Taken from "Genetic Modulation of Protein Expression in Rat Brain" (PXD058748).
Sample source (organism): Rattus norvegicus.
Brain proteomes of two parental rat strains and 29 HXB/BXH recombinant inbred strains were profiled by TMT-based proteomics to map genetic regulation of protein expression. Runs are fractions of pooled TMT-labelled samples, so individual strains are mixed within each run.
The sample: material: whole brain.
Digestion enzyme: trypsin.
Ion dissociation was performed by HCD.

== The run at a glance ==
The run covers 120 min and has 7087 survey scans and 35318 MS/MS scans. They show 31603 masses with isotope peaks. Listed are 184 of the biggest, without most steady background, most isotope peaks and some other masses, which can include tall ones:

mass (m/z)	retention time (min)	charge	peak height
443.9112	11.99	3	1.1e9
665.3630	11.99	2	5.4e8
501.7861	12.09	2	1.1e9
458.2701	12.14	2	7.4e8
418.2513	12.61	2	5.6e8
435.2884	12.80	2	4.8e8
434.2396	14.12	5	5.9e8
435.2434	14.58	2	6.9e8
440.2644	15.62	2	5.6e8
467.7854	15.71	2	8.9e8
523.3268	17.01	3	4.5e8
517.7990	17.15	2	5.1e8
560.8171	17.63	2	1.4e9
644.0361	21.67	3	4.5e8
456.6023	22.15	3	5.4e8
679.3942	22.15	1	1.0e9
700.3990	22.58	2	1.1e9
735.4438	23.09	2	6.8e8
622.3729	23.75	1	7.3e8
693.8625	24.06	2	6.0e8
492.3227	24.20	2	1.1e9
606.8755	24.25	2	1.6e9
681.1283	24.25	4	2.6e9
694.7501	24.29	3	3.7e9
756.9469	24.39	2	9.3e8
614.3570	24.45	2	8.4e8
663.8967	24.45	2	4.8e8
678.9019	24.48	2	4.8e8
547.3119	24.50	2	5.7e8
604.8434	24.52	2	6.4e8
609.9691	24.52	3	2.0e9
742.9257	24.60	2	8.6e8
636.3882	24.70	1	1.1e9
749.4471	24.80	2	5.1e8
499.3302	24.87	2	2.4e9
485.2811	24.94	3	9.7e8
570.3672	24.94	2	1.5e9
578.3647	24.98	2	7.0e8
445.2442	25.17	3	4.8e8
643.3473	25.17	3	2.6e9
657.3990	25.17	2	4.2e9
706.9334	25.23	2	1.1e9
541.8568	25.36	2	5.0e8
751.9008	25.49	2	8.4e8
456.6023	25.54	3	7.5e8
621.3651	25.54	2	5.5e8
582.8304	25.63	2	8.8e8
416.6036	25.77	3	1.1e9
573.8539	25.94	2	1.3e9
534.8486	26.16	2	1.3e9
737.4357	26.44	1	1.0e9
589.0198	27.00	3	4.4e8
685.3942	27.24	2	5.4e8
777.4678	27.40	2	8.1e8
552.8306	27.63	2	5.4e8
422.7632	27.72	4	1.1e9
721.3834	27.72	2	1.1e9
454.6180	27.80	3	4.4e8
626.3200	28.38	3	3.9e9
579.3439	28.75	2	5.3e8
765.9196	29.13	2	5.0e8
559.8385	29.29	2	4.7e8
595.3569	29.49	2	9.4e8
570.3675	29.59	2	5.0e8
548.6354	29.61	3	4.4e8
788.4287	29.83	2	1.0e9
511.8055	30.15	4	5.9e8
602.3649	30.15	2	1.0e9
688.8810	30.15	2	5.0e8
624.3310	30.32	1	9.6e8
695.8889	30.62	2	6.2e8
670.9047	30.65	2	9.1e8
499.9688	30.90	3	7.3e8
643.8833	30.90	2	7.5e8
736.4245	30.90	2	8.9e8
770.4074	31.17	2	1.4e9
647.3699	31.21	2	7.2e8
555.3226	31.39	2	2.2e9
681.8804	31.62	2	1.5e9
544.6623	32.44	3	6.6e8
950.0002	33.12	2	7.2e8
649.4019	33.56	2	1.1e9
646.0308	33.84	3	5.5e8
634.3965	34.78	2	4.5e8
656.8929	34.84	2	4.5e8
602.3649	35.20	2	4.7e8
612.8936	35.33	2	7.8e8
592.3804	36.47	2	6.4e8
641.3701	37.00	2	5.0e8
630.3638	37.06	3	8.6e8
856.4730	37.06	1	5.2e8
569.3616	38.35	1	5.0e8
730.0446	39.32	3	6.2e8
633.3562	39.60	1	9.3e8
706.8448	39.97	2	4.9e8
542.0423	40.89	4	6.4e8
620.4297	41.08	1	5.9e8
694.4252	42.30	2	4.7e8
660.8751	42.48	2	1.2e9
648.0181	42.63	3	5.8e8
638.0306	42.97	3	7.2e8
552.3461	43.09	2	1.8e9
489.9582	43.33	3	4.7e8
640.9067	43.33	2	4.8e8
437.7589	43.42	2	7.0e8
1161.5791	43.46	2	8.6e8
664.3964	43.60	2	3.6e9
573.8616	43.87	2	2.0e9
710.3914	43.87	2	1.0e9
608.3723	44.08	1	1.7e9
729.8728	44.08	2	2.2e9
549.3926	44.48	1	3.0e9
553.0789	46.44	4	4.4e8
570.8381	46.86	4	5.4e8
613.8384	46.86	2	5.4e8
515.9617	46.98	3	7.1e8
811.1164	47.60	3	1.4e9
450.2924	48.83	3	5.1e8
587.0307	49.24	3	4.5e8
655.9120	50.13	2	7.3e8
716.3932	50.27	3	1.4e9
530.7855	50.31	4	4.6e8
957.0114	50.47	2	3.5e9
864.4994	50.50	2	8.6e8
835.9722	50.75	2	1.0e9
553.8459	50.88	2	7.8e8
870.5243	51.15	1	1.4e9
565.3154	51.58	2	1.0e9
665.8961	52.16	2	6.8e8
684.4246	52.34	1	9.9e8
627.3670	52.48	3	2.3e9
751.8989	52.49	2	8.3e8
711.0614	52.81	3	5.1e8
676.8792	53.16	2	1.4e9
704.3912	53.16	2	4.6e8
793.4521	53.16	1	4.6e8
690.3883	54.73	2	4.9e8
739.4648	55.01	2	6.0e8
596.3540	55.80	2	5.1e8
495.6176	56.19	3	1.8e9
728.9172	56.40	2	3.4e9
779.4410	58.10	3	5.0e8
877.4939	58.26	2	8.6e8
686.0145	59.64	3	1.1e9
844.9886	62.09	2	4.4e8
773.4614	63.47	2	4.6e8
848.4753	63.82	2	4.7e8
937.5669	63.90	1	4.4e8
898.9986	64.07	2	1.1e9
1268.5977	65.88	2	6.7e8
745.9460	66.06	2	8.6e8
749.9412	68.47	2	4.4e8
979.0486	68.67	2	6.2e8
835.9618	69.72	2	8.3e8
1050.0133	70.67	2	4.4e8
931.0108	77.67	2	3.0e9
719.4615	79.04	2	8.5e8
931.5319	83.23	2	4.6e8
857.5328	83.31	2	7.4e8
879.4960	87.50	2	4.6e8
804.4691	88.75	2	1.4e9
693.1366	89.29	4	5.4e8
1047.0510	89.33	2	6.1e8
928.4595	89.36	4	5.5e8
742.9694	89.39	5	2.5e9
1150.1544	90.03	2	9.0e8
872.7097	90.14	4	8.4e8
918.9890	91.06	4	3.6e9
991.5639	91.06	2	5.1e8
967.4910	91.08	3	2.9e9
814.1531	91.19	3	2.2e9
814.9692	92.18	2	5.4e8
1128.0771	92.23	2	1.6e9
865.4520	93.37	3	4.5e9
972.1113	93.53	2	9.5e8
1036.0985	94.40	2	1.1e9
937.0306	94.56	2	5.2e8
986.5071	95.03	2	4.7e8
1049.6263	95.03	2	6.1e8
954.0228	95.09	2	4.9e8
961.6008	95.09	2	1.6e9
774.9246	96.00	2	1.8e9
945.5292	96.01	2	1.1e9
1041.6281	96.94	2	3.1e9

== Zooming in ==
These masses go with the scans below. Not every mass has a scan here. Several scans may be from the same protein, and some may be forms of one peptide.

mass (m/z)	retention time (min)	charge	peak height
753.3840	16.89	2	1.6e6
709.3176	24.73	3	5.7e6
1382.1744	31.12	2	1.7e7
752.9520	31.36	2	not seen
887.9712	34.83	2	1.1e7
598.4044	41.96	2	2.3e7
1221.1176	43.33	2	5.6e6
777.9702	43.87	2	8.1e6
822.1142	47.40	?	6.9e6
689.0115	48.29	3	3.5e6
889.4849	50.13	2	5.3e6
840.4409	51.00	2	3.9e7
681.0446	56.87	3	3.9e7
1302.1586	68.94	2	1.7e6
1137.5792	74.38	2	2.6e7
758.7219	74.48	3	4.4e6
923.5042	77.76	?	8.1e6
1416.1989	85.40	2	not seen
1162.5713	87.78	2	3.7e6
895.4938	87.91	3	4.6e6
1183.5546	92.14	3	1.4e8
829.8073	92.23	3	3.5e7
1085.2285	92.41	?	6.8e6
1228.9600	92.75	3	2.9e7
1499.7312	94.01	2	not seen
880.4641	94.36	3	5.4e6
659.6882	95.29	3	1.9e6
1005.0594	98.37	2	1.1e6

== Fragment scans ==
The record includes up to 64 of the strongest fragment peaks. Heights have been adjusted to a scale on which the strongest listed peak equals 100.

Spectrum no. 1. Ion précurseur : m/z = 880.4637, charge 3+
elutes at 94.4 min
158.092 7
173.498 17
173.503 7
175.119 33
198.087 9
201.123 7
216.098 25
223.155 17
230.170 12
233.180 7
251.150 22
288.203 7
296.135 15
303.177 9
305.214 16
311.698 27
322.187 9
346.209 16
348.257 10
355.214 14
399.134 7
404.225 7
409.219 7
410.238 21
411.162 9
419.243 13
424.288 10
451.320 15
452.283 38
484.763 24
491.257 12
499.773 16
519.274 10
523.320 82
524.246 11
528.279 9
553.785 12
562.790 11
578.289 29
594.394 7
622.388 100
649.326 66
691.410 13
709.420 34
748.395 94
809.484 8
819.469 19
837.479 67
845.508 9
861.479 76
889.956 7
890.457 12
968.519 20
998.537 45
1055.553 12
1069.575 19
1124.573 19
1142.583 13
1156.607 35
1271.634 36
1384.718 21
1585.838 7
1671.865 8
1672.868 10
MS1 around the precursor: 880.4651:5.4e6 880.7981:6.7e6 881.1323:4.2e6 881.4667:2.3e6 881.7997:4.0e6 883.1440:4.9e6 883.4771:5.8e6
Marked peaks: [(175.119, "y1 +R"), (303.177, "y2 +Q"), (404.225, "y3 +T"), (491.257, "y4 +S"), (578.289, "y5 +S"), (649.326, "y6 +A"), (748.395, "y7 +V"), (861.479, "y8 +L"), (998.537, "y9 +H"), (499.773, "y9 2+"), (1069.575, "y10 +A"), (1156.607, "y11 +S"), (1271.634, "y12 +D"), (1384.718, "y13 +L"), (1671.865, "y16 +SSL"), (452.283, "b1 +[+304.2071]-F"), (523.320, "b2 +A"), (622.388, "b3 +V"), (709.420, "b4 +S"), (837.479, "b5 +Q"), (968.519, "b6 +M"), (1055.553, "b7 +S"), (1142.583, "b8 +S"), (889.956, "b14 2+"), (158.092, "y1-NH3"), (691.410, "b4-H2O"), (819.469, "b5-H2O"), (1124.573, "b8-H2O"), (424.288, "a1"), (594.394, "a3"), (809.484, "a5"), (198.087, "SQ-H2O internal"), (201.123, "SL internal"), (216.098, "SQ internal"), (223.155, "HL-CO internal"), (251.150, "HL internal"), (296.135, "SAH internal"), (322.187, "AHL internal"), (409.219, "SAHL internal"), (411.162, "DSAH internal"), (305.214, "whole tag"), (890.457, "b14 2+ 13C"), (1672.868, "y16 13C")]
Best hit: [+304.2071]-FAVSQMSSLLDSAHLVASSTQR
Posterior probability: 99%
From: AP-3 complex subunit delta-1 (Ap3d1, F7F0K5)

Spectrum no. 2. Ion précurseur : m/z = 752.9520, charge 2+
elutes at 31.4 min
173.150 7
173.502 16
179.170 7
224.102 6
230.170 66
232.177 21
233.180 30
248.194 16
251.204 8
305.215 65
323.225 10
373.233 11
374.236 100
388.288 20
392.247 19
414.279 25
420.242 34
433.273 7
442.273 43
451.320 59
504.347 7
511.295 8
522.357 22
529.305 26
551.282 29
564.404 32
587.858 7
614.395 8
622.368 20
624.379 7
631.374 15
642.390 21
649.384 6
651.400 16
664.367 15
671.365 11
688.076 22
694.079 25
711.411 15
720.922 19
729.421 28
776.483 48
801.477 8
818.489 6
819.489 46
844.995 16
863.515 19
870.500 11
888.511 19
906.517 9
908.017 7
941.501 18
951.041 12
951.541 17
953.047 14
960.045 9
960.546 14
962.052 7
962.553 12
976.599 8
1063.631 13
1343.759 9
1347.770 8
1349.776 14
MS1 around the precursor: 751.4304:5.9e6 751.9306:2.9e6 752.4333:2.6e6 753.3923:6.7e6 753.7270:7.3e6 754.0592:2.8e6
Marked peaks: [(451.320, "y1 +K[+304.2071]"), (564.404, "y2 +L"), (776.483, "y4 +PD"), (863.515, "y5 +S"), (976.599, "y6 +L"), (1063.631, "y7 +S"), (442.273, "b1 +[+304.2071]-H"), (529.305, "b2 +S"), (642.390, "b3 +L"), (729.421, "b4 +S"), (941.501, "b6 +PD"), (511.295, "b2-H2O"), (624.379, "b3-H2O"), (711.411, "b4-H2O"), (414.279, "a1"), (614.395, "a3"), (305.215, "whole tag")]
Best hit: [+304.2071]-HSLSPDLK[+304.2071]
Posterior probability: 99%
From: Inactive dipeptidyl peptidase 10 (Dpp10, Q6Q629)

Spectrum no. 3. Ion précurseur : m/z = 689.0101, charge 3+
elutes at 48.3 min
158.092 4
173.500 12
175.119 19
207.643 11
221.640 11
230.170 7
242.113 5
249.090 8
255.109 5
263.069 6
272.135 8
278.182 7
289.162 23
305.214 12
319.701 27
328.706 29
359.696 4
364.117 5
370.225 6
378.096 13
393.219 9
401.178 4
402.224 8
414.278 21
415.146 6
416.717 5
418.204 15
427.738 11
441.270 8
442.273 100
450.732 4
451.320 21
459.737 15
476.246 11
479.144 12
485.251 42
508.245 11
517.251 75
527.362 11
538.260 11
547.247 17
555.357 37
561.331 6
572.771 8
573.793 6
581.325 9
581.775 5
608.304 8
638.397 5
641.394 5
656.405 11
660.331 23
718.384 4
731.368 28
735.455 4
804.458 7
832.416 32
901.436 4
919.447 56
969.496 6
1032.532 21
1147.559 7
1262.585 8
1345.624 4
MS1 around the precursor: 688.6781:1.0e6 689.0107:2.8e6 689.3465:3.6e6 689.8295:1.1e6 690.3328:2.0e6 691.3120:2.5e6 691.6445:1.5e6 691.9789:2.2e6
Marked peaks: [(175.119, "y1 +R"), (289.162, "y2 +N"), (418.204, "y3 +E"), (547.247, "y4 +E"), (660.331, "y5 +L"), (731.368, "y6 +A"), (832.416, "y7 +T"), (919.447, "y8 +S"), (1032.532, "y9 +L"), (1147.559, "y10 +D"), (1262.585, "y11 +D"), (442.273, "b1 +[+304.2071]-H"), (221.640, "b1 2+"), (555.357, "b2 +I"), (278.182, "b2 2+"), (656.405, "b3 +T"), (328.706, "b3 2+"), (402.224, "b4 2+ +M[+15.9949]"), (459.737, "b5 2+ +D"), (517.251, "b6 2+ +D"), (573.793, "b7 2+ +L"), (158.092, "y1-NH3"), (272.135, "y2-NH3"), (401.178, "y3-NH3"), (901.436, "y8-H2O"), (1345.624, "y12-CH4SO"), (638.397, "b3-H2O"), (319.701, "b3-H2O 2+"), (393.219, "b4-H2O 2+"), (450.732, "b5-H2O 2+"), (969.496, "b6-CH4SO"), (508.245, "b6-H2O 2+"), (608.304, "b8-H2O 2+"), (414.278, "a1"), (527.362, "a2"), (249.090, "TM[+15.9949] internal"), (263.069, "M[+15.9949]D internal"), (364.117, "TM[+15.9949]D internal"), (378.096, "M[+15.9949]DD internal"), (479.144, "TM[+15.9949]DD internal"), (305.214, "whole tag")]
Best hit: [+304.2071]-HITM[+15.9949]DDLSTALEENR
Posterior probability: 99%
From: Branched-chain-amino-acid aminotransferase, cytosolic (Bcat1, P54690)

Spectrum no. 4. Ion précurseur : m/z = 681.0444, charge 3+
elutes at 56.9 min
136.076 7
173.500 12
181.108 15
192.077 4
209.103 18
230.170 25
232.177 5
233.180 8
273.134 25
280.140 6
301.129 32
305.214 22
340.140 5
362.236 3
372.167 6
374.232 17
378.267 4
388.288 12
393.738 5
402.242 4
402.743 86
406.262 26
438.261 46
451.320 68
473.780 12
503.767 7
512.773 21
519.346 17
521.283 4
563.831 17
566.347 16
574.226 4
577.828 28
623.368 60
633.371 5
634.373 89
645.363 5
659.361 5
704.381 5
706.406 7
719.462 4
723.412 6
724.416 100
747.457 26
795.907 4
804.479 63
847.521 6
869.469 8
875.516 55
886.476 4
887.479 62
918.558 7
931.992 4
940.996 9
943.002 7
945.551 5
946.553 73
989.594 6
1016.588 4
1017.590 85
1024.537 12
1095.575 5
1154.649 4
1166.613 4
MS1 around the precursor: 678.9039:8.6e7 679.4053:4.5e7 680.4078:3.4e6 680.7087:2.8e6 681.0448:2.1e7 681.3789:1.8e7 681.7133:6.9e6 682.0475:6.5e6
Marked peaks: [(451.320, "y1 +K[+304.2071]"), (566.347, "y2 +D"), (623.368, "y3 +G"), (724.416, "y4 +T"), (887.479, "y5 +Y"), (1024.537, "y6 +H"), (512.773, "y6 2+"), (1095.575, "y7 +A"), (1166.613, "y8 +A"), (704.381, "y11 2+ +LGA"), (406.262, "b1 +[+304.2071]-T"), (519.346, "b2 +I"), (634.373, "b3 +D"), (747.457, "b4 +L"), (804.479, "b5 +G"), (875.516, "b6 +A"), (946.553, "b7 +A"), (1017.590, "b8 +A"), (1154.649, "b9 +H"), (577.828, "b9 2+"), (659.361, "b10 2+ +Y"), (795.907, "b13 2+ +TGD"), (706.406, "y4-H2O"), (869.469, "y5-H2O"), (503.767, "y6-H2O 2+"), (378.267, "a1"), (719.462, "a4"), (847.521, "a6"), (918.558, "a7"), (989.594, "a8"), (181.108, "AH-CO internal"), (209.103, "AH internal"), (273.134, "HY-CO internal"), (280.140, "AAH internal"), (301.129, "HY internal"), (372.167, "AHY internal"), (136.076, "Imm-Y"), (305.214, "whole tag")]
Best hit: [+304.2071]-TIDLGAAAHYTGDK[+304.2071]
Posterior probability: 99%
From: Clathrin interactor 1 (Clint1, A0A0G2JW94)

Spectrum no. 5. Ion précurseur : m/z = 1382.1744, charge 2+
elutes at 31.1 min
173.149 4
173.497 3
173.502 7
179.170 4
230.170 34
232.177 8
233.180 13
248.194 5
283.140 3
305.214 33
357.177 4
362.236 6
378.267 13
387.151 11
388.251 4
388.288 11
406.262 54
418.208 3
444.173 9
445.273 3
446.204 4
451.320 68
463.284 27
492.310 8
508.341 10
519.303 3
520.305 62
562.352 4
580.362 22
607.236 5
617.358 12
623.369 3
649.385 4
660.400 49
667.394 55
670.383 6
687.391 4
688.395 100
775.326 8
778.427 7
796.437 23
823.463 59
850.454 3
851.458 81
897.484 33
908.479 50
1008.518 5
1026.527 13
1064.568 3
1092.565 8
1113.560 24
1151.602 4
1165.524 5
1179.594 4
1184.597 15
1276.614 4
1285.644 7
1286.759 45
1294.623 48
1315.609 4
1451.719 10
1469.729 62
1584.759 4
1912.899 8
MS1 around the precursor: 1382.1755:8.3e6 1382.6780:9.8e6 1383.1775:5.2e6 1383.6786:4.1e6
Marked peaks: [(451.320, "y1 +K[+304.2071]"), (580.362, "y2 +E"), (667.394, "y3 +S"), (796.437, "y4 +E"), (897.484, "y5 +T"), (1026.527, "y6 +E"), (1113.560, "y7 +S"), (1184.597, "y8 +A"), (1285.644, "y9 +T"), (1469.729, "y11 +PS"), (1584.759, "y12 +D"), (1912.899, "y16"), (406.262, "b1 +[+304.2071]-T"), (463.284, "b2 +G"), (520.305, "b3 +G"), (617.358, "b4 +P"), (688.395, "b5 +A"), (851.458, "b6 +Y"), (908.479, "b7 +G"), (1092.565, "b9 +PS"), (1179.594, "b10 +S"), (1294.623, "b11 +D"), (562.352, "y2-H2O"), (649.385, "y3-H2O"), (778.427, "y4-H2O"), (1008.518, "y6-H2O"), (1451.719, "y11-H2O"), (445.273, "b2-H2O"), (670.383, "b5-H2O"), (1276.614, "b11-H2O"), (378.267, "a1"), (492.310, "a3"), (660.400, "a5"), (823.463, "a6"), (1064.568, "a9"), (1151.602, "a10"), (283.140, "GGPA internal"), (357.177, "PSTA internal"), (387.151, "PSSD internal"), (305.214, "whole tag")]
Best hit: [+304.2071]-TGGPAYGPSSDPSTASETESEK[+304.2071]
Posterior probability: 99%
From: FMR1 autosomal homolog 2 (Fxr2, A0A8J8YNR6)

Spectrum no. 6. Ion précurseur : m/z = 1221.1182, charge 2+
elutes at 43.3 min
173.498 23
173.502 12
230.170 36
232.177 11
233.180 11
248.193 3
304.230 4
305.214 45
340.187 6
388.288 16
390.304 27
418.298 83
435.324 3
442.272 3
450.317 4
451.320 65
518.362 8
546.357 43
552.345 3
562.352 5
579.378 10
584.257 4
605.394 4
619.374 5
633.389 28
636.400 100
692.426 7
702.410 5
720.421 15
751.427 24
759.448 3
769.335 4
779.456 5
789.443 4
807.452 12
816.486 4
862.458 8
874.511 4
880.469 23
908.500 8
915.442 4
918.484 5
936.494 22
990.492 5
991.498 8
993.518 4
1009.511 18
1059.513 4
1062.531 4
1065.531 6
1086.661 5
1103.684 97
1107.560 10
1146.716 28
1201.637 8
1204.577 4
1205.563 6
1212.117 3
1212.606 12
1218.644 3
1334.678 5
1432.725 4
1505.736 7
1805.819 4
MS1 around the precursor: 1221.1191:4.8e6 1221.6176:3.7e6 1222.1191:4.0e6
Marked peaks: [(451.320, "y1 +K[+304.2071]"), (579.378, "y2 +Q"), (636.400, "y3 +G"), (751.427, "y4 +D"), (880.469, "y5 +E"), (1009.511, "y6 +E"), (1334.678, "y9 +DPL"), (1505.736, "y11 +GN"), (418.298, "b1 +[+304.2071]-L"), (546.357, "b2 +Q"), (633.389, "b3 +S"), (720.421, "b4 +S"), (807.452, "b5 +S"), (936.494, "b6 +E"), (993.518, "b7 +G"), (1107.560, "b8 +N"), (1432.725, "b11 +DPL"), (1805.819, "b14 +EED"), (562.352, "y2-NH3"), (619.374, "y3-NH3"), (862.458, "y5-H2O"), (991.498, "y6-H2O"), (1201.637, "y8-H2O"), (702.410, "b4-H2O"), (789.443, "b5-H2O"), (918.484, "b6-H2O"), (1204.577, "b9-H2O"), (1205.563, "b9-NH3"), (390.304, "a1"), (518.362, "a2"), (605.394, "a3"), (692.426, "a4"), (779.456, "a5"), (908.500, "a6"), (1212.117, "prec-H2O 2+"), (1212.606, "prec-NH3 2+"), (340.187, "PLE internal"), (584.257, "PLEED internal"), (305.214, "whole tag")]
Best hit: [+304.2071]-LQSSSEGNDPLEEDGQK[+304.2071]
Posterior probability: 99%
From: Small ribosomal subunit protein mS23 (Mrps23, D3ZIN7)

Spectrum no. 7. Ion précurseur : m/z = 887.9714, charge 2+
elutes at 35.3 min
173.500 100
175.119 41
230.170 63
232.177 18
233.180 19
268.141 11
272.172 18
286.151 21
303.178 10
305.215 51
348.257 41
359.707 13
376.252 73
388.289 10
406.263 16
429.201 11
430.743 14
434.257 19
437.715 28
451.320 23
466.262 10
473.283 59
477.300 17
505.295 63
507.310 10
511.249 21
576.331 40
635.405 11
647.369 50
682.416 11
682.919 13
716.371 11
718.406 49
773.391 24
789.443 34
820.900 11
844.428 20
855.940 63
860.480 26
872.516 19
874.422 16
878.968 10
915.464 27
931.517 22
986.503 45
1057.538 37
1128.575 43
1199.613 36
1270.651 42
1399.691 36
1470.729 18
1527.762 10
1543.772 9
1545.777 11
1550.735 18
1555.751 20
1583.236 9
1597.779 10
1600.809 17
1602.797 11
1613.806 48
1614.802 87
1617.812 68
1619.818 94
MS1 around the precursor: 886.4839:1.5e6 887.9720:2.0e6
Marked peaks: [(175.119, "y1 +R"), (303.178, "y2 +Q"), (473.283, "y4 +GL"), (716.371, "y7 +GGE"), (773.391, "y8 +G"), (844.428, "y9 +A"), (915.464, "y10 +A"), (986.503, "y11 +A"), (1057.538, "y12 +A"), (1128.575, "y13 +A"), (1199.613, "y14 +A"), (1270.651, "y15 +A"), (1399.691, "y16 +E"), (376.252, "b1 +[+304.2071]-A"), (505.295, "b2 +E"), (576.331, "b3 +A"), (647.369, "b4 +A"), (718.406, "b5 +A"), (789.443, "b6 +A"), (860.480, "b7 +A"), (931.517, "b8 +A"), (286.151, "y2-NH3"), (348.257, "a1"), (477.300, "a2"), (878.968, "prec-H2O 2+"), (305.215, "whole tag")]
Best hit: [+304.2071]-AEAAAAAAAGGGEGLQR
Posterior probability: 99%
From: Adenylate cyclase type 2 (Adcy2, P26769)

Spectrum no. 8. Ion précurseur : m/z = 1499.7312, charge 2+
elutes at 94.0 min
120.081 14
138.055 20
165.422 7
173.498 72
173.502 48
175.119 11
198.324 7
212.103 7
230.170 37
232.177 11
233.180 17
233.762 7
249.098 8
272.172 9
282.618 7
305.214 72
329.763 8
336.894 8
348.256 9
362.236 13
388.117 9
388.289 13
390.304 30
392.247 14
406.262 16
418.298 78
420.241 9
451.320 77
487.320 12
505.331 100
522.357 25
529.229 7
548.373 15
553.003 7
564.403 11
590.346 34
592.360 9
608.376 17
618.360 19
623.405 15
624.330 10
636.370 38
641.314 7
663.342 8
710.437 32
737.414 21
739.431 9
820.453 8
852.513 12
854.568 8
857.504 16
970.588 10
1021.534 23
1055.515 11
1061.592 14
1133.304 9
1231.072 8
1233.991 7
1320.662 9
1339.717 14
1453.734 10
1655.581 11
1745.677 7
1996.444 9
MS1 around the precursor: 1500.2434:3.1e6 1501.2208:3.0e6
Marked peaks: [(451.320, "y1 +K[+304.2071]"), (522.357, "y2 +A"), (623.405, "y3 +T"), (710.437, "y4 +S"), (857.504, "y5 +F"), (970.588, "y6 +L"), (418.298, "b1 +[+304.2071]-L"), (505.331, "b2 +S"), (636.370, "b3 +M"), (820.453, "b5 +PS"), (1021.534, "b8 +GGS"), (1453.734, "b12"), (487.320, "b2-H2O"), (618.360, "b3-H2O"), (390.304, "a1"), (608.376, "a3"), (120.081, "Imm-F"), (305.214, "whole tag")]
Best hit: [+304.2071]-LSMPSGGSLFGDDDDDDLFSTAK[+304.2071]
Posterior probability: 99%
From: WASH complex subunit 2 (Washc2, Q80X08)

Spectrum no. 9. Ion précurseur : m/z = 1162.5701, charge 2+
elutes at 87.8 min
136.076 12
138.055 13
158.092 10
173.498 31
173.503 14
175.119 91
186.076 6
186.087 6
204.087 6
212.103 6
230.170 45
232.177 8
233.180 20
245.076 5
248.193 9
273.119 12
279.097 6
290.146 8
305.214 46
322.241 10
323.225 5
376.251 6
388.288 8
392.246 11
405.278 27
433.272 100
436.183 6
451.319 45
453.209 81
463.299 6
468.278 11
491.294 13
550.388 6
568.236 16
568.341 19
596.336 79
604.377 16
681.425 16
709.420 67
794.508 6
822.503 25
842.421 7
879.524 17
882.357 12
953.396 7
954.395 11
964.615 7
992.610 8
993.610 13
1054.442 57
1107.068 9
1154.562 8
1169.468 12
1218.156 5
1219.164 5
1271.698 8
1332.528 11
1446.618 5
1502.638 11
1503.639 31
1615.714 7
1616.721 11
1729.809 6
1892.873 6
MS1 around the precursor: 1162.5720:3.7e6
Marked peaks: [(175.119, "y1 +R"), (290.146, "y2 +D"), (453.209, "y3 +Y"), (568.236, "y4 +D"), (882.357, "y7 +GQE"), (953.396, "y8 +A"), (1054.442, "y9 +T"), (1169.468, "y10 +D"), (1332.528, "y11 +Y"), (1502.638, "y13 +GL"), (1615.714, "y14 +L"), (433.272, "b1 +[+304.2071]-Q"), (596.336, "b2 +Y"), (709.420, "b3 +L"), (822.503, "b4 +L"), (879.524, "b5 +G"), (992.610, "b6 +L"), (158.092, "y1-NH3"), (273.119, "y2-NH3"), (436.183, "y3-NH3"), (405.278, "a1"), (568.341, "a2"), (681.425, "a3"), (794.508, "a4"), (964.615, "a6"), (186.087, "GQ internal"), (245.076, "ED internal"), (279.097, "YD internal"), (136.076, "Imm-Y"), (305.214, "whole tag"), (1616.721, "y14 13C")]
Best hit: [+304.2071]-QYLLGLYDTAGQEDYDR
Posterior probability: 99%
From: Rho-related GTP-binding protein RhoQ (Rhoq, Q9JJL4)

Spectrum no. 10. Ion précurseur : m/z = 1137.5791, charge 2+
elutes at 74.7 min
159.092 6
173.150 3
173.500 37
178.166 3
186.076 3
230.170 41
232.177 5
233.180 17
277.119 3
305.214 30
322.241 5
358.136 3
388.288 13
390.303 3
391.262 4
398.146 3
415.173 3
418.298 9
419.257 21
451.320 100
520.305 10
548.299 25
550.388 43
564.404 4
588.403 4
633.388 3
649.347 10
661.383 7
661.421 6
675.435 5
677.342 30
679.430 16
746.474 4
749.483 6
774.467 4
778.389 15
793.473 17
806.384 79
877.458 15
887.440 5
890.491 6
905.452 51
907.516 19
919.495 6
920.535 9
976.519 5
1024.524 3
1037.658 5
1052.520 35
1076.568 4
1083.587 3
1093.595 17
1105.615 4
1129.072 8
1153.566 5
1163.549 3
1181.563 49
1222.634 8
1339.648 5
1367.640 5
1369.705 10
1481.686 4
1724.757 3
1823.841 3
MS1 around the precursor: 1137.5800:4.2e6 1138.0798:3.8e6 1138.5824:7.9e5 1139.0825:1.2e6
Marked peaks: [(451.320, "y1 +K[+304.2071]"), (550.388, "y2 +V"), (679.430, "y3 +E"), (793.473, "y4 +N"), (907.516, "y5 +N"), (1093.595, "y6 +W"), (1222.634, "y7 +E"), (1369.705, "y8 +F"), (419.257, "b1 +[+304.2071]-N"), (548.299, "b2 +E"), (677.342, "b3 +E"), (806.384, "b4 +E"), (905.452, "b5 +V"), (1052.520, "b6 +F"), (1181.563, "b7 +E"), (1367.640, "b8 +W"), (1481.686, "b9 +N"), (1724.757, "b11 +NE"), (1823.841, "b12 +V"), (661.421, "y3-H2O"), (890.491, "y5-NH3"), (1076.568, "y6-NH3"), (887.440, "b5-H2O"), (1163.549, "b7-H2O"), (391.262, "a1"), (520.305, "a2"), (649.347, "a3"), (778.389, "a4"), (877.458, "a5"), (1024.524, "a6"), (1153.566, "a7"), (1339.648, "a8"), (1129.072, "prec-NH3 2+"), (277.119, "FE internal"), (358.136, "NNE internal"), (415.173, "WNN internal"), (159.092, "Imm-W"), (305.214, "whole tag")]
Best hit: [+304.2071]-NEEEVFEWNNEVK[+304.2071]
Posterior probability: 99%
From: Alpha-aminoadipic semialdehyde dehydrogenase (Aldh7a1, Q64057)

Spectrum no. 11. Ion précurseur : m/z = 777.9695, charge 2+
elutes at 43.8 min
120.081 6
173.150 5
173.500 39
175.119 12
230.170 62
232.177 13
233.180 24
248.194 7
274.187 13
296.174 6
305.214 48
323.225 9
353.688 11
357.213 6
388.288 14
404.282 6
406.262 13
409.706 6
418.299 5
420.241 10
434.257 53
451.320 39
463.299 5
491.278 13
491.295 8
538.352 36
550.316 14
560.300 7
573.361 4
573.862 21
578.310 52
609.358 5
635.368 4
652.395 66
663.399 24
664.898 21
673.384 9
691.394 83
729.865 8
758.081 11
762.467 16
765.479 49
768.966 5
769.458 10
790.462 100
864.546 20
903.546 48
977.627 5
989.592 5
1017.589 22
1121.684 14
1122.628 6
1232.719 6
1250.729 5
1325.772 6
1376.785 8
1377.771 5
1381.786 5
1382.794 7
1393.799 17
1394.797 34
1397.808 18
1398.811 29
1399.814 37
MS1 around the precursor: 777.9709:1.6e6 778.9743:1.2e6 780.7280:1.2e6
Marked peaks: [(451.320, "y1 +K[+304.2071]"), (538.352, "y2 +S"), (652.395, "y3 +N"), (765.479, "y4 +I"), (864.546, "y5 +V"), (977.627, "y6 +L"), (1121.684, "y8 +GS"), (434.257, "b1 +[+304.2071]-E"), (491.278, "b2 +G"), (578.310, "b3 +S"), (691.394, "b4 +L"), (790.462, "b5 +V"), (903.546, "b6 +I"), (1017.589, "b7 +N"), (635.368, "y3-NH3"), (560.300, "b3-H2O"), (673.384, "b4-H2O"), (406.262, "a1"), (550.316, "a3"), (663.399, "a4"), (762.467, "a5"), (989.592, "a7"), (768.966, "prec-H2O 2+"), (769.458, "prec-NH3 2+"), (357.213, "GSLV internal"), (305.214, "whole tag")]
Best hit: [+304.2071]-EGSLVINSK[+304.2071]
Posterior probability: 99%
From: FACT complex subunit (Supt16h, D4A4J0)

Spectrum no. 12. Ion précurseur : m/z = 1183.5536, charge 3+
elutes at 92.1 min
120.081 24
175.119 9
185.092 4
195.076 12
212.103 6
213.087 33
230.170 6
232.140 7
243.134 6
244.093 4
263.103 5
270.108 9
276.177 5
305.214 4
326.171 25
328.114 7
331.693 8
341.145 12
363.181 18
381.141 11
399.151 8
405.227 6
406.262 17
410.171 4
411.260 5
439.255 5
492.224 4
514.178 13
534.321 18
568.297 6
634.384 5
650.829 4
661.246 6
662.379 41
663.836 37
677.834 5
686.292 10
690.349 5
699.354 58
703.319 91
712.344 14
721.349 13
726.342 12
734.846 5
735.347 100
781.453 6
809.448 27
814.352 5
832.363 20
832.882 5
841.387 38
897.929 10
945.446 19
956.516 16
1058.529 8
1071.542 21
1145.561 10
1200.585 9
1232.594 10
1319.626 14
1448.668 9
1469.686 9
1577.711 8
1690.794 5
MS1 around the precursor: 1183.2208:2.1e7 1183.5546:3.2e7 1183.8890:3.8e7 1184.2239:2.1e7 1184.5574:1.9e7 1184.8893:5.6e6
Marked peaks: [(175.119, "y1 +R"), (232.140, "y2 +G"), (363.181, "y3 +M"), (492.224, "y4 +E"), (703.319, "y6 +PN"), (832.363, "y7 +E"), (945.446, "y8 +L"), (1058.529, "y9 +L"), (1145.561, "y10 +S"), (1232.594, "y11 +S"), (1319.626, "y12 +S"), (1448.668, "y13 +E"), (1577.711, "y14 +E"), (1690.794, "y15 +L"), (406.262, "b1 +[+304.2071]-T"), (534.321, "b2 +Q"), (662.379, "b3 +Q"), (809.448, "b4 +F"), (956.516, "b5 +F"), (1071.542, "b6 +D"), (1200.585, "b7 +E"), (686.292, "y6-NH3"), (814.352, "y7-H2O"), (1469.686, "b10-CH4SO"), (634.384, "a3"), (781.453, "a4"), (185.092, "DP-CO internal"), (212.103, "PN internal"), (213.087, "DP internal"), (243.134, "LE internal"), (244.093, "NE internal"), (263.103, "FD internal"), (326.171, "PDL internal"), (328.114, "DPD internal"), (341.145, "EPN internal"), (399.151, "ADPD internal"), (410.171, "FFD internal"), (439.255, "PDLL internal"), (568.297, "PDLLE internal"), (120.081, "Imm-F"), (305.214, "whole tag")]
Best hit: [+304.2071]-TQQFFDEM[+15.9949]ADPDLLEESSSLLEPNEMGR
Posterior probability: 99%
From: V-type proton ATPase 116 kDa subunit a 1 (Atp6v0a1, P25286)

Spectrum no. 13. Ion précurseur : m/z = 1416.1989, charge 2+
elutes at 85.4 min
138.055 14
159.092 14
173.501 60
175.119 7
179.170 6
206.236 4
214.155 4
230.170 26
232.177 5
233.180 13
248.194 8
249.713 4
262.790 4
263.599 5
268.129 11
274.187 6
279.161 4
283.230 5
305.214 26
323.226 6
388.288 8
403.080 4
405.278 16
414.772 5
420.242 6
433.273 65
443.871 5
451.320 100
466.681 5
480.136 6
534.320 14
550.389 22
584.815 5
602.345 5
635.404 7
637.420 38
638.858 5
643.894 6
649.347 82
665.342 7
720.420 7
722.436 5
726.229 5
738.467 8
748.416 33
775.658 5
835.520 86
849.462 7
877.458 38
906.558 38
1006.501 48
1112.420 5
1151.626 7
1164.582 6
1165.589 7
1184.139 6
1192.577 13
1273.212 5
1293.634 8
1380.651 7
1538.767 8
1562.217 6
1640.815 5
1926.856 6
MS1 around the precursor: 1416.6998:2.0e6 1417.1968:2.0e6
Marked peaks: [(451.320, "y1 +K[+304.2071]"), (550.389, "y2 +V"), (637.420, "y3 +S"), (738.467, "y4 +T"), (835.520, "y5 +P"), (906.558, "y6 +A"), (1538.767, "y11"), (433.273, "b1 +[+304.2071]-Q"), (534.320, "b2 +T"), (649.347, "b3 +D"), (748.416, "b4 +V"), (877.458, "b5 +E"), (1006.501, "b6 +E"), (1192.577, "b7 +W"), (1293.634, "b8 +T"), (1380.651, "b9 +S"), (405.278, "a1"), (720.420, "a4"), (849.462, "a5"), (1164.582, "a7"), (159.092, "Imm-W"), (305.214, "whole tag"), (1165.589, "a7 13C")]
Best hit: [+304.2071]-QTDVEEWTSWDEDAPTSVK[+304.2071]
Posterior probability: 99%
From: Receptor-binding cancer antigen expressed on SiSo cells (Ebag9, Q5PQP2)

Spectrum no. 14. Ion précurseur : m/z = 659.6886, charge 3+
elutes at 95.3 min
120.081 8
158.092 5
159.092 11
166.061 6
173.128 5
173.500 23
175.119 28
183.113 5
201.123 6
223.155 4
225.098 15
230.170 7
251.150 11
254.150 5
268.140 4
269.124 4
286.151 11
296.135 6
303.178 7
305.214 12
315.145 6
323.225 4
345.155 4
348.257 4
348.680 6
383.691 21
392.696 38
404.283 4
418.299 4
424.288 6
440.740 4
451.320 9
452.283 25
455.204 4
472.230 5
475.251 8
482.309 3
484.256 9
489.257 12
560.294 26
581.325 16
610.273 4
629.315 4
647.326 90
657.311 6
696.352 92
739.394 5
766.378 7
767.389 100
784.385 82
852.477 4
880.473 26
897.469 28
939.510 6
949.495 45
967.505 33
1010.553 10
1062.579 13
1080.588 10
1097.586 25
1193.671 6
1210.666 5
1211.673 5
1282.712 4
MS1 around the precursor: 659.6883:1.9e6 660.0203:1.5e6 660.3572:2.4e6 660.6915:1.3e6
Marked peaks: [(175.119, "y1 +R"), (303.178, "y2 +Q"), (489.257, "y3 +W"), (560.294, "y4 +A"), (647.326, "y5 +S"), (784.385, "y6 +H"), (392.696, "y6 2+"), (897.469, "y7 +I"), (1010.553, "y8 +L"), (1097.586, "y9 +S"), (1210.666, "y10 +L"), (452.283, "b1 +[+304.2071]-F"), (581.325, "b2 +E"), (696.352, "b3 +D"), (767.389, "b4 +A"), (880.473, "b5 +L"), (967.505, "b6 +S"), (1080.588, "b7 +L"), (1193.671, "b8 +I"), (158.092, "y1-NH3"), (286.151, "y2-NH3"), (472.230, "y3-NH3"), (629.315, "y5-H2O"), (766.378, "y6-H2O"), (383.691, "y6-H2O 2+"), (949.495, "b6-H2O"), (1062.579, "b7-H2O"), (424.288, "a1"), (739.394, "a4"), (852.477, "a5"), (939.510, "a6"), (173.128, "LS-CO internal"), (183.113, "LS-H2O internal"), (201.123, "LS internal"), (223.155, "IH-CO internal"), (225.098, "HS internal"), (251.150, "IH internal"), (296.135, "HSA internal"), (315.145, "WQ internal"), (345.155, "SAW internal"), (120.081, "Imm-F"), (159.092, "Imm-W"), (305.214, "whole tag"), (1211.673, "y10 13C")]
Best hit: [+304.2071]-FEDALSLIHSAWQR
Posterior probability: 99%
From: Pleckstrin homology domain-containing family M member 2 (Plekhm2, D4A932)

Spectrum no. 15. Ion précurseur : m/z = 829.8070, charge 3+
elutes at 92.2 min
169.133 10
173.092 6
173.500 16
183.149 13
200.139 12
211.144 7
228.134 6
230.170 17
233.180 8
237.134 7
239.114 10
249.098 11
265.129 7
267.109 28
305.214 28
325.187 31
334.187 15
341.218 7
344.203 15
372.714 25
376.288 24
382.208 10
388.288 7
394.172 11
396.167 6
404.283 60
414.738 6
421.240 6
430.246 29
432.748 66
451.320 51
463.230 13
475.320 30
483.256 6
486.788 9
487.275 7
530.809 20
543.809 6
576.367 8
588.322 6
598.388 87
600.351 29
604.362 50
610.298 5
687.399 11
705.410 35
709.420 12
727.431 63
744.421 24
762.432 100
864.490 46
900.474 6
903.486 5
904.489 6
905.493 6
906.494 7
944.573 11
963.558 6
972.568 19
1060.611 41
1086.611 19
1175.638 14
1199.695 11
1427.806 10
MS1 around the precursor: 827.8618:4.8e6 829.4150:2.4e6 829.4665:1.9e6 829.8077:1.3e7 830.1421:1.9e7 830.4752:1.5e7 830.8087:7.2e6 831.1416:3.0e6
Marked peaks: [(451.320, "y1 +K[+304.2071]"), (598.388, "y2 +F"), (727.431, "y3 +E"), (864.490, "y4 +H"), (432.748, "y4 2+"), (963.558, "y5 +V"), (1060.611, "y6 +P"), (530.809, "y6 2+"), (1175.638, "y7 +D"), (588.322, "y7 2+"), (404.283, "b1 +[+304.2071]-V"), (475.320, "b2 +A"), (604.362, "b3 +E"), (705.410, "b4 +T"), (762.432, "b5 +G"), (972.568, "b7 +PL"), (1086.611, "b8 +N"), (1199.695, "b9 +L"), (1427.806, "b11 +ID"), (709.420, "y3-H2O"), (687.399, "b4-H2O"), (744.421, "b5-H2O"), (376.288, "a1"), (576.367, "a3"), (944.573, "a7"), (183.149, "PL-CO internal"), (200.139, "LN-CO internal"), (211.144, "PL internal"), (228.134, "LN internal"), (237.134, "VH internal"), (239.114, "HE-CO internal"), (249.098, "HE-H2O internal"), (267.109, "HE internal"), (325.187, "PLN internal"), (334.187, "PVH internal"), (341.218, "LNL internal"), (382.208, "GPLN internal"), (463.230, "PVHE internal"), (610.298, "PVHEF internal"), (305.214, "whole tag")]
Best hit: [+304.2071]-VAETGPLNLIDPVHEFK[+304.2071]
Posterior probability: 99%
From: Sterile alpha motif domain containing 9 like (Samd9l, A0A8I6AKY8)

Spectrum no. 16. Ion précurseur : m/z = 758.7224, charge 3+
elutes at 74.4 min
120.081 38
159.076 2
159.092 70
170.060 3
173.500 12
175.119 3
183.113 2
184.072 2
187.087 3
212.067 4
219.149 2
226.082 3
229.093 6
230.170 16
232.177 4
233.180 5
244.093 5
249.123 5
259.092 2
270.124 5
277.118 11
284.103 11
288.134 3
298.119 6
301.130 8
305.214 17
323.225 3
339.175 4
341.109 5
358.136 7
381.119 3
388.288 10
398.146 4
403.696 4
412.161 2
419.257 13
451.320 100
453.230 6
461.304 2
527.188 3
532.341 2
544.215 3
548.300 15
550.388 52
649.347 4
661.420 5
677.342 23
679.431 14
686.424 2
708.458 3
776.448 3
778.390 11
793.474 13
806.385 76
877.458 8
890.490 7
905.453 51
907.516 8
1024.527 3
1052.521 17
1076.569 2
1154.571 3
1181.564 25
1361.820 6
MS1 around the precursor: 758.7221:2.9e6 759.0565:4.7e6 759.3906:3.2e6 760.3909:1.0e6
Same neutral mass as scan 10, at another charge and at about the same time. The peaks in common include scan 10's b5, b6, b7, y1, y2, y3, y4 and y5.
Marked peaks: [(451.320, "y1 +K[+304.2071]"), (550.388, "y2 +V"), (679.431, "y3 +E"), (793.474, "y4 +N"), (907.516, "y5 +N"), (419.257, "b1 +[+304.2071]-N"), (548.300, "b2 +E"), (677.342, "b3 +E"), (806.385, "b4 +E"), (905.453, "b5 +V"), (1052.521, "b6 +F"), (1181.564, "b7 +E"), (661.420, "y3-H2O"), (776.448, "y4-NH3"), (890.490, "y5-NH3"), (1076.569, "y6-NH3"), (649.347, "a3"), (778.390, "a4"), (877.458, "a5"), (1024.527, "a6"), (226.082, "NE-H2O internal"), (229.093, "NN internal"), (244.093, "NE internal"), (249.123, "FE-CO internal"), (259.092, "EE internal"), (277.118, "FE internal"), (301.130, "WN internal"), (358.136, "NNE internal"), (544.215, "EWNN internal"), (120.081, "Imm-F"), (159.092, "Imm-W"), (305.214, "whole tag")]
Best hit: [+304.2071]-NEEEVFEWNNEVK[+304.2071]
Posterior probability: 99%
From: Alpha-aminoadipic semialdehyde dehydrogenase (Aldh7a1, Q64057)

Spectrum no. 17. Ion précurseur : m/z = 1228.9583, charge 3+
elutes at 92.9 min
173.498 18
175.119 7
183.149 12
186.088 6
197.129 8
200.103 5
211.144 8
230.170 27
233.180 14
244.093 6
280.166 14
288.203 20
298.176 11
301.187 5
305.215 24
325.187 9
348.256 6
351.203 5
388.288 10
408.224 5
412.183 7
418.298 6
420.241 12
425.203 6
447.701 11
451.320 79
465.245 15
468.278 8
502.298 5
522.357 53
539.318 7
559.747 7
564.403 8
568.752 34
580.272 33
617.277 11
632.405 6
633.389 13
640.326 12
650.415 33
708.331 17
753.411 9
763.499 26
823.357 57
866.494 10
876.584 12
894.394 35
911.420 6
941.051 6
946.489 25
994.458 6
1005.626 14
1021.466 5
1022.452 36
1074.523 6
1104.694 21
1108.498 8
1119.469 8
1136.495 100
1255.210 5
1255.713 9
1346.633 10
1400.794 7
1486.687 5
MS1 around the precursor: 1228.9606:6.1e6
Marked peaks: [(451.320, "y1 +K[+304.2071]"), (522.357, "y2 +A"), (650.415, "y3 +Q"), (763.499, "y4 +L"), (876.584, "y5 +L"), (1005.626, "y6 +E"), (1104.694, "y7 +V"), (465.245, "b1 +[+304.2071]-C[+57.0215]"), (580.272, "b2 +D"), (708.331, "b3 +Q"), (823.357, "b4 +D"), (894.394, "b5 +A"), (1022.452, "b6 +Q"), (1136.495, "b7 +N"), (1346.633, "b9 +PL"), (632.405, "y3-H2O"), (633.389, "y3-NH3"), (1119.469, "b7-NH3"), (1486.687, "b11-H2O"), (994.458, "a6"), (1108.498, "a7"), (183.149, "PL-CO internal"), (186.088, "QG internal"), (200.103, "AQ internal"), (211.144, "PL internal"), (244.093, "DQ internal"), (280.166, "PLS-H2O internal"), (298.176, "PLS internal"), (325.187, "NPL internal"), (539.318, "PLSAGL internal"), (305.215, "whole tag")]
Best hit: [+304.2071]-C[+57.0215]DQDAQNPLSAGLQGAC[+57.0215]LM[+15.9949]ETVELLQAK[+304.2071]
Posterior probability: 99%
From: Dynactin subunit 2 (Dctn2, Q6AYH5)

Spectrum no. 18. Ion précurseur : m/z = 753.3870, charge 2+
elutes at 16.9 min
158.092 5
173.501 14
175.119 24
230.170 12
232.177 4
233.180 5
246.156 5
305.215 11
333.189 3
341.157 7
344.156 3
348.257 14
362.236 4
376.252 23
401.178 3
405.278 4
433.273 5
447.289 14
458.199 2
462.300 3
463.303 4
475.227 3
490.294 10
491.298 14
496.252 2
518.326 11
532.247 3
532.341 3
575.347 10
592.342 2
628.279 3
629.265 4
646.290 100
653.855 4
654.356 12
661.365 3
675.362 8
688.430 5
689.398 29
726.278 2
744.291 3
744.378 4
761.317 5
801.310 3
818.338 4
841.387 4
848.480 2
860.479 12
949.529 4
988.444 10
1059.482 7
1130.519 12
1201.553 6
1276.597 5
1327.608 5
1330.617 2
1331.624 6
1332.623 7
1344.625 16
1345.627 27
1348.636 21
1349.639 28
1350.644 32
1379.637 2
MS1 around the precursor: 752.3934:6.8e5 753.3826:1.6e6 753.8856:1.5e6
Marked peaks: [(175.119, "y1 +R"), (475.227, "y5"), (532.247, "y6 +G"), (646.290, "y8 +GG"), (761.317, "y9 +D"), (818.338, "y10 +G"), (988.444, "y12 +GL"), (1059.482, "y13 +A"), (1130.519, "y14 +A"), (376.252, "b1 +[+304.2071]-A"), (447.289, "b2 +A"), (518.326, "b3 +A"), (575.347, "b4 +G"), (688.430, "b5 +L"), (860.479, "b7 +GD"), (158.092, "y1-NH3"), (344.156, "y3-NH3"), (401.178, "y4-NH3"), (458.199, "y5-NH3"), (628.279, "y8-H2O"), (629.265, "y8-NH3"), (744.291, "y9-NH3"), (801.310, "y10-NH3"), (348.257, "a1"), (744.378, "prec-H2O 2+"), (305.215, "whole tag")]
Best hit: [+304.2071]-AAAGLGDGGGGGGER
Posterior probability: 99%
From: RUN and FYVE domain-containing protein 1 (Rufy1, F1LR42)

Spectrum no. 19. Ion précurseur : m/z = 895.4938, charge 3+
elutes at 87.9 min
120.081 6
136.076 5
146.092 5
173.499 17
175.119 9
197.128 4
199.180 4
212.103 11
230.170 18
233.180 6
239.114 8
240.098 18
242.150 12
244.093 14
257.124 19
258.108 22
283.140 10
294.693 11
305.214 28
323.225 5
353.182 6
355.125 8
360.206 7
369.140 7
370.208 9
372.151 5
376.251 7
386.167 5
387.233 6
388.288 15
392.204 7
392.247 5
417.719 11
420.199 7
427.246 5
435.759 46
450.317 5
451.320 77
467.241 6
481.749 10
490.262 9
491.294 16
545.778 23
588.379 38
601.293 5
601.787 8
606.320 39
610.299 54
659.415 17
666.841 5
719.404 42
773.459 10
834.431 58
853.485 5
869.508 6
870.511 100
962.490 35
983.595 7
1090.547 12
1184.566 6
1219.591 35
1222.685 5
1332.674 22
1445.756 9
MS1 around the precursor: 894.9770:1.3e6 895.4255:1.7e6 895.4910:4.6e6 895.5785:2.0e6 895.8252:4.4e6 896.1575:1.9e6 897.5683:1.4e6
Marked peaks: [(451.320, "y1 +K[+304.2071]"), (588.379, "y2 +H"), (294.693, "y2 2+"), (659.415, "y3 +A"), (773.459, "y4 +N"), (387.233, "y4 2+"), (870.511, "y5 +P"), (435.759, "y5 2+"), (983.595, "y6 +I"), (491.294, "b1 +[+304.2071]-W"), (606.320, "b2 +D"), (719.404, "b3 +L"), (834.431, "b4 +D"), (962.490, "b5 +Q"), (1090.547, "b6 +Q"), (1219.591, "b7 +E"), (1332.674, "b8 +L"), (1445.756, "b9 +I"), (853.485, "y5-NH3"), (427.246, "y5-NH3 2+"), (1222.685, "y8-NH3"), (212.103, "PN internal"), (240.098, "QE-H2O internal"), (242.150, "IQ internal"), (244.093, "DQ internal"), (257.124, "QQ internal"), (258.108, "QE internal"), (283.140, "PNA internal"), (370.208, "IQQ internal"), (372.151, "DQQ internal"), (386.167, "QQE internal"), (420.199, "PNAH internal"), (305.214, "whole tag")]
Best hit: [+304.2071]-WDLDQQELIQQIPNAHK[+304.2071]
Posterior probability: 99%
From: Kinesin-like protein KIF21B (Kif21b, F1M5N7)

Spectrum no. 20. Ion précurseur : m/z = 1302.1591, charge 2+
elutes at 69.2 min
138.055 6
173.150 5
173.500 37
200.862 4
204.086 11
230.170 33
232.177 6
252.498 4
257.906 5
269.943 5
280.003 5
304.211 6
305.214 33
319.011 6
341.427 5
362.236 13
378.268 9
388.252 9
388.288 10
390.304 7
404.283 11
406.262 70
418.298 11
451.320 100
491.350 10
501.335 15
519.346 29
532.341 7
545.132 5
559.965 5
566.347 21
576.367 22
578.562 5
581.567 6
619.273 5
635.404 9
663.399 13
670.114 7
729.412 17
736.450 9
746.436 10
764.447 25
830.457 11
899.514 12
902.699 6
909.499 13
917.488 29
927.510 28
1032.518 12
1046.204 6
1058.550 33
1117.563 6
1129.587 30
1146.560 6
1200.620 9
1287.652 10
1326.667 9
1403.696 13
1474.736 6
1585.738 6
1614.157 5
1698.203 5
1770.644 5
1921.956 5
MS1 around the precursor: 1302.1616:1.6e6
Marked peaks: [(451.320, "y1 +K[+304.2071]"), (566.347, "y2 +D"), (729.412, "y3 +Y"), (830.457, "y4 +T"), (917.488, "y5 +S"), (1032.518, "y6 +D"), (1146.560, "y7 +N"), (1403.696, "y10 +SGL"), (1474.736, "y11 +A"), (406.262, "b1 +[+304.2071]-T"), (519.346, "b2 +I"), (576.367, "b3 +G"), (663.399, "b4 +S"), (764.447, "b5 +T"), (927.510, "b6 +Y"), (1058.550, "b7 +M"), (1129.587, "b8 +A"), (1200.620, "b9 +A"), (1287.652, "b10 +S"), (501.335, "b2-H2O"), (746.436, "b5-H2O"), (909.499, "b6-H2O"), (1326.667, "b11-H2O"), (378.268, "a1"), (491.350, "a2"), (635.404, "a4"), (736.450, "a5"), (899.514, "a6"), (305.214, "whole tag")]
Best hit: [+304.2071]-TIGSTYMAASGLNDSTYDK[+304.2071]
Posterior probability: 99%
From: Adenylate cyclase type 5 (Adcy5, Q04400)

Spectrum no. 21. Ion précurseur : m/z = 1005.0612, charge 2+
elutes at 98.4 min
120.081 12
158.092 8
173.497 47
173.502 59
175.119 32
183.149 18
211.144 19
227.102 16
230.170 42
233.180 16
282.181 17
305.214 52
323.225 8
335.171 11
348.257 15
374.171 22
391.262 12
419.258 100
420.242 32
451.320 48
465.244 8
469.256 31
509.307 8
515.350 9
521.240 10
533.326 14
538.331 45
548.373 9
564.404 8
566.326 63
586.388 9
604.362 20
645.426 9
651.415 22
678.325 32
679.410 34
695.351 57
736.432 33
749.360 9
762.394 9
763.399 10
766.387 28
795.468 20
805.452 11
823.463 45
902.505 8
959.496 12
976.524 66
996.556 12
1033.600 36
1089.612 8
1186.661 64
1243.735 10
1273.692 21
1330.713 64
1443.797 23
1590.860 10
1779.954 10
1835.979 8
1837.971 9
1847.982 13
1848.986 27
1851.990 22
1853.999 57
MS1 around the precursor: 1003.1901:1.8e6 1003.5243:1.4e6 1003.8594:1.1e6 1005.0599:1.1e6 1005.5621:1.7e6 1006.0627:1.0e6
Marked peaks: [(175.119, "y1 +R"), (469.256, "y3 +FF"), (695.351, "y5 +PE"), (766.387, "y6 +A"), (976.524, "y8 +PL"), (1089.612, "y9 +L"), (1186.661, "y10 +P"), (1273.692, "y11 +S"), (1330.713, "y12 +G"), (1443.797, "y13 +L"), (1590.860, "y14 +F"), (419.258, "b1 +[+304.2071]-N"), (566.326, "b2 +F"), (679.410, "b3 +L"), (736.432, "b4 +G"), (823.463, "b5 +S"), (1033.600, "b7 +PL"), (1243.735, "b9 +PL"), (158.092, "y1-NH3"), (678.325, "y5-NH3"), (749.360, "y6-NH3"), (959.496, "y8-NH3"), (805.452, "b5-H2O"), (902.505, "b6-H2O"), (391.262, "a1"), (538.331, "a2"), (651.415, "a3"), (795.468, "a5"), (996.556, "prec-NH3 2+"), (183.149, "PL-CO internal"), (211.144, "PL internal"), (227.102, "PE internal"), (282.181, "PLA internal"), (374.171, "PEF internal"), (521.240, "PEFF internal"), (120.081, "Imm-F"), (305.214, "whole tag")]
Best hit: [+304.2071]-NFLGSPLPLAPEFFR
Posterior probability: 99%
From: BMP/retinoic acid-inducible neural-specific protein 3 (Brinp3, Q8K1M7)

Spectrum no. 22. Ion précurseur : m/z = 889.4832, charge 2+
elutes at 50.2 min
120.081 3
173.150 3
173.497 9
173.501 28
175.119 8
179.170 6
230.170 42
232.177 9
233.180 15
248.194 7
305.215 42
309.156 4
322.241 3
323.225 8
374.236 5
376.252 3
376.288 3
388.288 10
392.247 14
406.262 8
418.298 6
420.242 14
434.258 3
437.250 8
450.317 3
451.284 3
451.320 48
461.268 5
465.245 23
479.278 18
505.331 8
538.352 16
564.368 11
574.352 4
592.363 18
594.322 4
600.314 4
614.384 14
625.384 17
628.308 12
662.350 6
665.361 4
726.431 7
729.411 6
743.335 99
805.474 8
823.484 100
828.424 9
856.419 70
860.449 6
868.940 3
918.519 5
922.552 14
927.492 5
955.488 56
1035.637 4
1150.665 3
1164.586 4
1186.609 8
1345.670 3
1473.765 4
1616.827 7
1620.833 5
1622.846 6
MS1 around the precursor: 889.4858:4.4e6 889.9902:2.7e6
Marked peaks: [(451.320, "y1 +K[+304.2071]"), (538.352, "y2 +S"), (625.384, "y3 +S"), (726.431, "y4 +T"), (823.484, "y5 +P"), (922.552, "y6 +V"), (1035.637, "y7 +I"), (1150.665, "y8 +D"), (465.245, "b1 +[+304.2071]-C[+57.0215]"), (628.308, "b2 +Y"), (743.335, "b3 +D"), (856.419, "b4 +I"), (955.488, "b5 +V"), (805.474, "y5-H2O"), (437.250, "a1"), (600.314, "a2"), (828.424, "a4"), (927.492, "a5"), (305.215, "whole tag")]
Best hit: [+304.2071]-C[+57.0215]YDIVPTSSK[+304.2071]
Posterior probability: 99%
From: Protein kinase AMP-activated non-catalytic subunit gamma 2 (Prkag2, A0A140UHX4)

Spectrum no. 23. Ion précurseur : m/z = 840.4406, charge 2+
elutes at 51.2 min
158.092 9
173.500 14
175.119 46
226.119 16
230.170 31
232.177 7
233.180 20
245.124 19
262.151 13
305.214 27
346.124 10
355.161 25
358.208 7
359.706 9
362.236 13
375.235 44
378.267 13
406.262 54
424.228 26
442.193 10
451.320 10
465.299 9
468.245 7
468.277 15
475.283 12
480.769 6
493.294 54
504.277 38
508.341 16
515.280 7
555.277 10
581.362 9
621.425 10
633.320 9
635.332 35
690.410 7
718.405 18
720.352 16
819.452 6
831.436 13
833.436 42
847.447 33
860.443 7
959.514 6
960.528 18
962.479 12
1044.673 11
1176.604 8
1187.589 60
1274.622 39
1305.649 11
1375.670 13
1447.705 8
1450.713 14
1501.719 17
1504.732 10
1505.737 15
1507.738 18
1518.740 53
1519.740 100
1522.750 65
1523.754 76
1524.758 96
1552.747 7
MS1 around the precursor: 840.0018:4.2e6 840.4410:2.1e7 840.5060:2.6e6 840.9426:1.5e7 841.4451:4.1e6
Marked peaks: [(175.119, "y1 +R"), (262.151, "y2 +S"), (375.235, "y3 +L"), (504.277, "y4 +E"), (633.320, "y5 +E"), (720.352, "y6 +S"), (833.436, "y7 +L"), (962.479, "y8 +E"), (1187.589, "y10 +PQ"), (1274.622, "y11 +S"), (406.262, "b1 +[+304.2071]-T"), (493.294, "b2 +S"), (718.405, "b4 +PQ"), (847.447, "b5 +E"), (960.528, "b6 +L"), (1176.604, "b8 +SE"), (1305.649, "b9 +E"), (158.092, "y1-NH3"), (245.124, "y2-NH3"), (358.208, "y3-NH3"), (475.283, "b2-H2O"), (378.267, "a1"), (465.299, "a2"), (690.410, "a4"), (819.452, "a5"), (831.436, "prec-H2O 2+"), (226.119, "PQ internal"), (346.124, "SEE internal"), (355.161, "PQE internal"), (442.193, "SPQE internal"), (468.245, "PQEL internal"), (555.277, "PQELS internal"), (305.214, "whole tag")]
Best hit: [+304.2071]-TSPQELSEELSR
Posterior probability: 99%
From: HECT-type E3 ubiquitin transferase (Nedd4l, F1LRN8)

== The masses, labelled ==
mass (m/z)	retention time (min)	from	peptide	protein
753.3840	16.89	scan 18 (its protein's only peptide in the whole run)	[+304.2071]-AAAGLGDGGGGGGER	Rufy1 (rests on one peptide)
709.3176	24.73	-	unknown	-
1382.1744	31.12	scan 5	[+304.2071]-TGGPAYGPSSDPSTASETESEK[+304.2071]	Fxr2
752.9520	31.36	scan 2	[+304.2071]-HSLSPDLK[+304.2071]	Dpp10
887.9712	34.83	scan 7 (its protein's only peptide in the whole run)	[+304.2071]-AEAAAAAAAGGGEGLQR	Adcy2 (rests on one peptide)
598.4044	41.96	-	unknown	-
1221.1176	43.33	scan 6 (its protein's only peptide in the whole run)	[+304.2071]-LQSSSEGNDPLEEDGQK[+304.2071]	Mrps23 (rests on one peptide)
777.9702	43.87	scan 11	[+304.2071]-EGSLVINSK[+304.2071]	Supt16h
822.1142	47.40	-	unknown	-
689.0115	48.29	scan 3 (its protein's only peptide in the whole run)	[+304.2071]-HITM[+15.9949]DDLSTALEENR	Bcat1 (rests on one peptide)
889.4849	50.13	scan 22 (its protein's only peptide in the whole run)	[+304.2071]-C[+57.0215]YDIVPTSSK[+304.2071]	Prkag2 (rests on one peptide)
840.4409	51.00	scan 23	[+304.2071]-TSPQELSEELSR	Nedd4l
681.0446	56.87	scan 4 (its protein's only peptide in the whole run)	[+304.2071]-TIDLGAAAHYTGDK[+304.2071]	Clint1 (rests on one peptide)
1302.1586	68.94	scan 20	[+304.2071]-TIGSTYMAASGLNDSTYDK[+304.2071]	Adcy5
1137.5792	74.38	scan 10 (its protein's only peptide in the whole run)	[+304.2071]-NEEEVFEWNNEVK[+304.2071]	Aldh7a1 (rests on one peptide)
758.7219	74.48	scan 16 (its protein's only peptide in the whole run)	[+304.2071]-NEEEVFEWNNEVK[+304.2071]	Aldh7a1 (rests on one peptide)
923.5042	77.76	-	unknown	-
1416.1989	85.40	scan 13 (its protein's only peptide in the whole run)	[+304.2071]-QTDVEEWTSWDEDAPTSVK[+304.2071]	Ebag9 (rests on one peptide)
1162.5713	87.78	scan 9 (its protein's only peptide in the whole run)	[+304.2071]-QYLLGLYDTAGQEDYDR	Rhoq (rests on one peptide)
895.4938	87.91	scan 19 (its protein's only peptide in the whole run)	[+304.2071]-WDLDQQELIQQIPNAHK[+304.2071]	Kif21b (rests on one peptide)
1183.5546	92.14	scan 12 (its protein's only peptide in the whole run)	[+304.2071]-TQQFFDEM[+15.9949]ADPDLLEESSSLLEPNEMGR	Atp6v0a1 (rests on one peptide)
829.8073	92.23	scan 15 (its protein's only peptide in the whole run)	[+304.2071]-VAETGPLNLIDPVHEFK[+304.2071]	Samd9l (rests on one peptide)
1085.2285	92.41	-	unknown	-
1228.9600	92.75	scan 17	[+304.2071]-C[+57.0215]DQDAQNPLSAGLQGAC[+57.0215]LM[+15.9949]ETVELLQAK[+304.2071]	Dctn2
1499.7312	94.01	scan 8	[+304.2071]-LSMPSGGSLFGDDDDDDLFSTAK[+304.2071]	Washc2
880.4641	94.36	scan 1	[+304.2071]-FAVSQMSSLLDSAHLVASSTQR	Ap3d1
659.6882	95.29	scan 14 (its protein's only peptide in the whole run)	[+304.2071]-FEDALSLIHSAWQR	Plekhm2 (rests on one peptide)
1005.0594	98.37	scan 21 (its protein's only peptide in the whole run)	[+304.2071]-NFLGSPLPLAPEFFR	Brinp3 (rests on one peptide)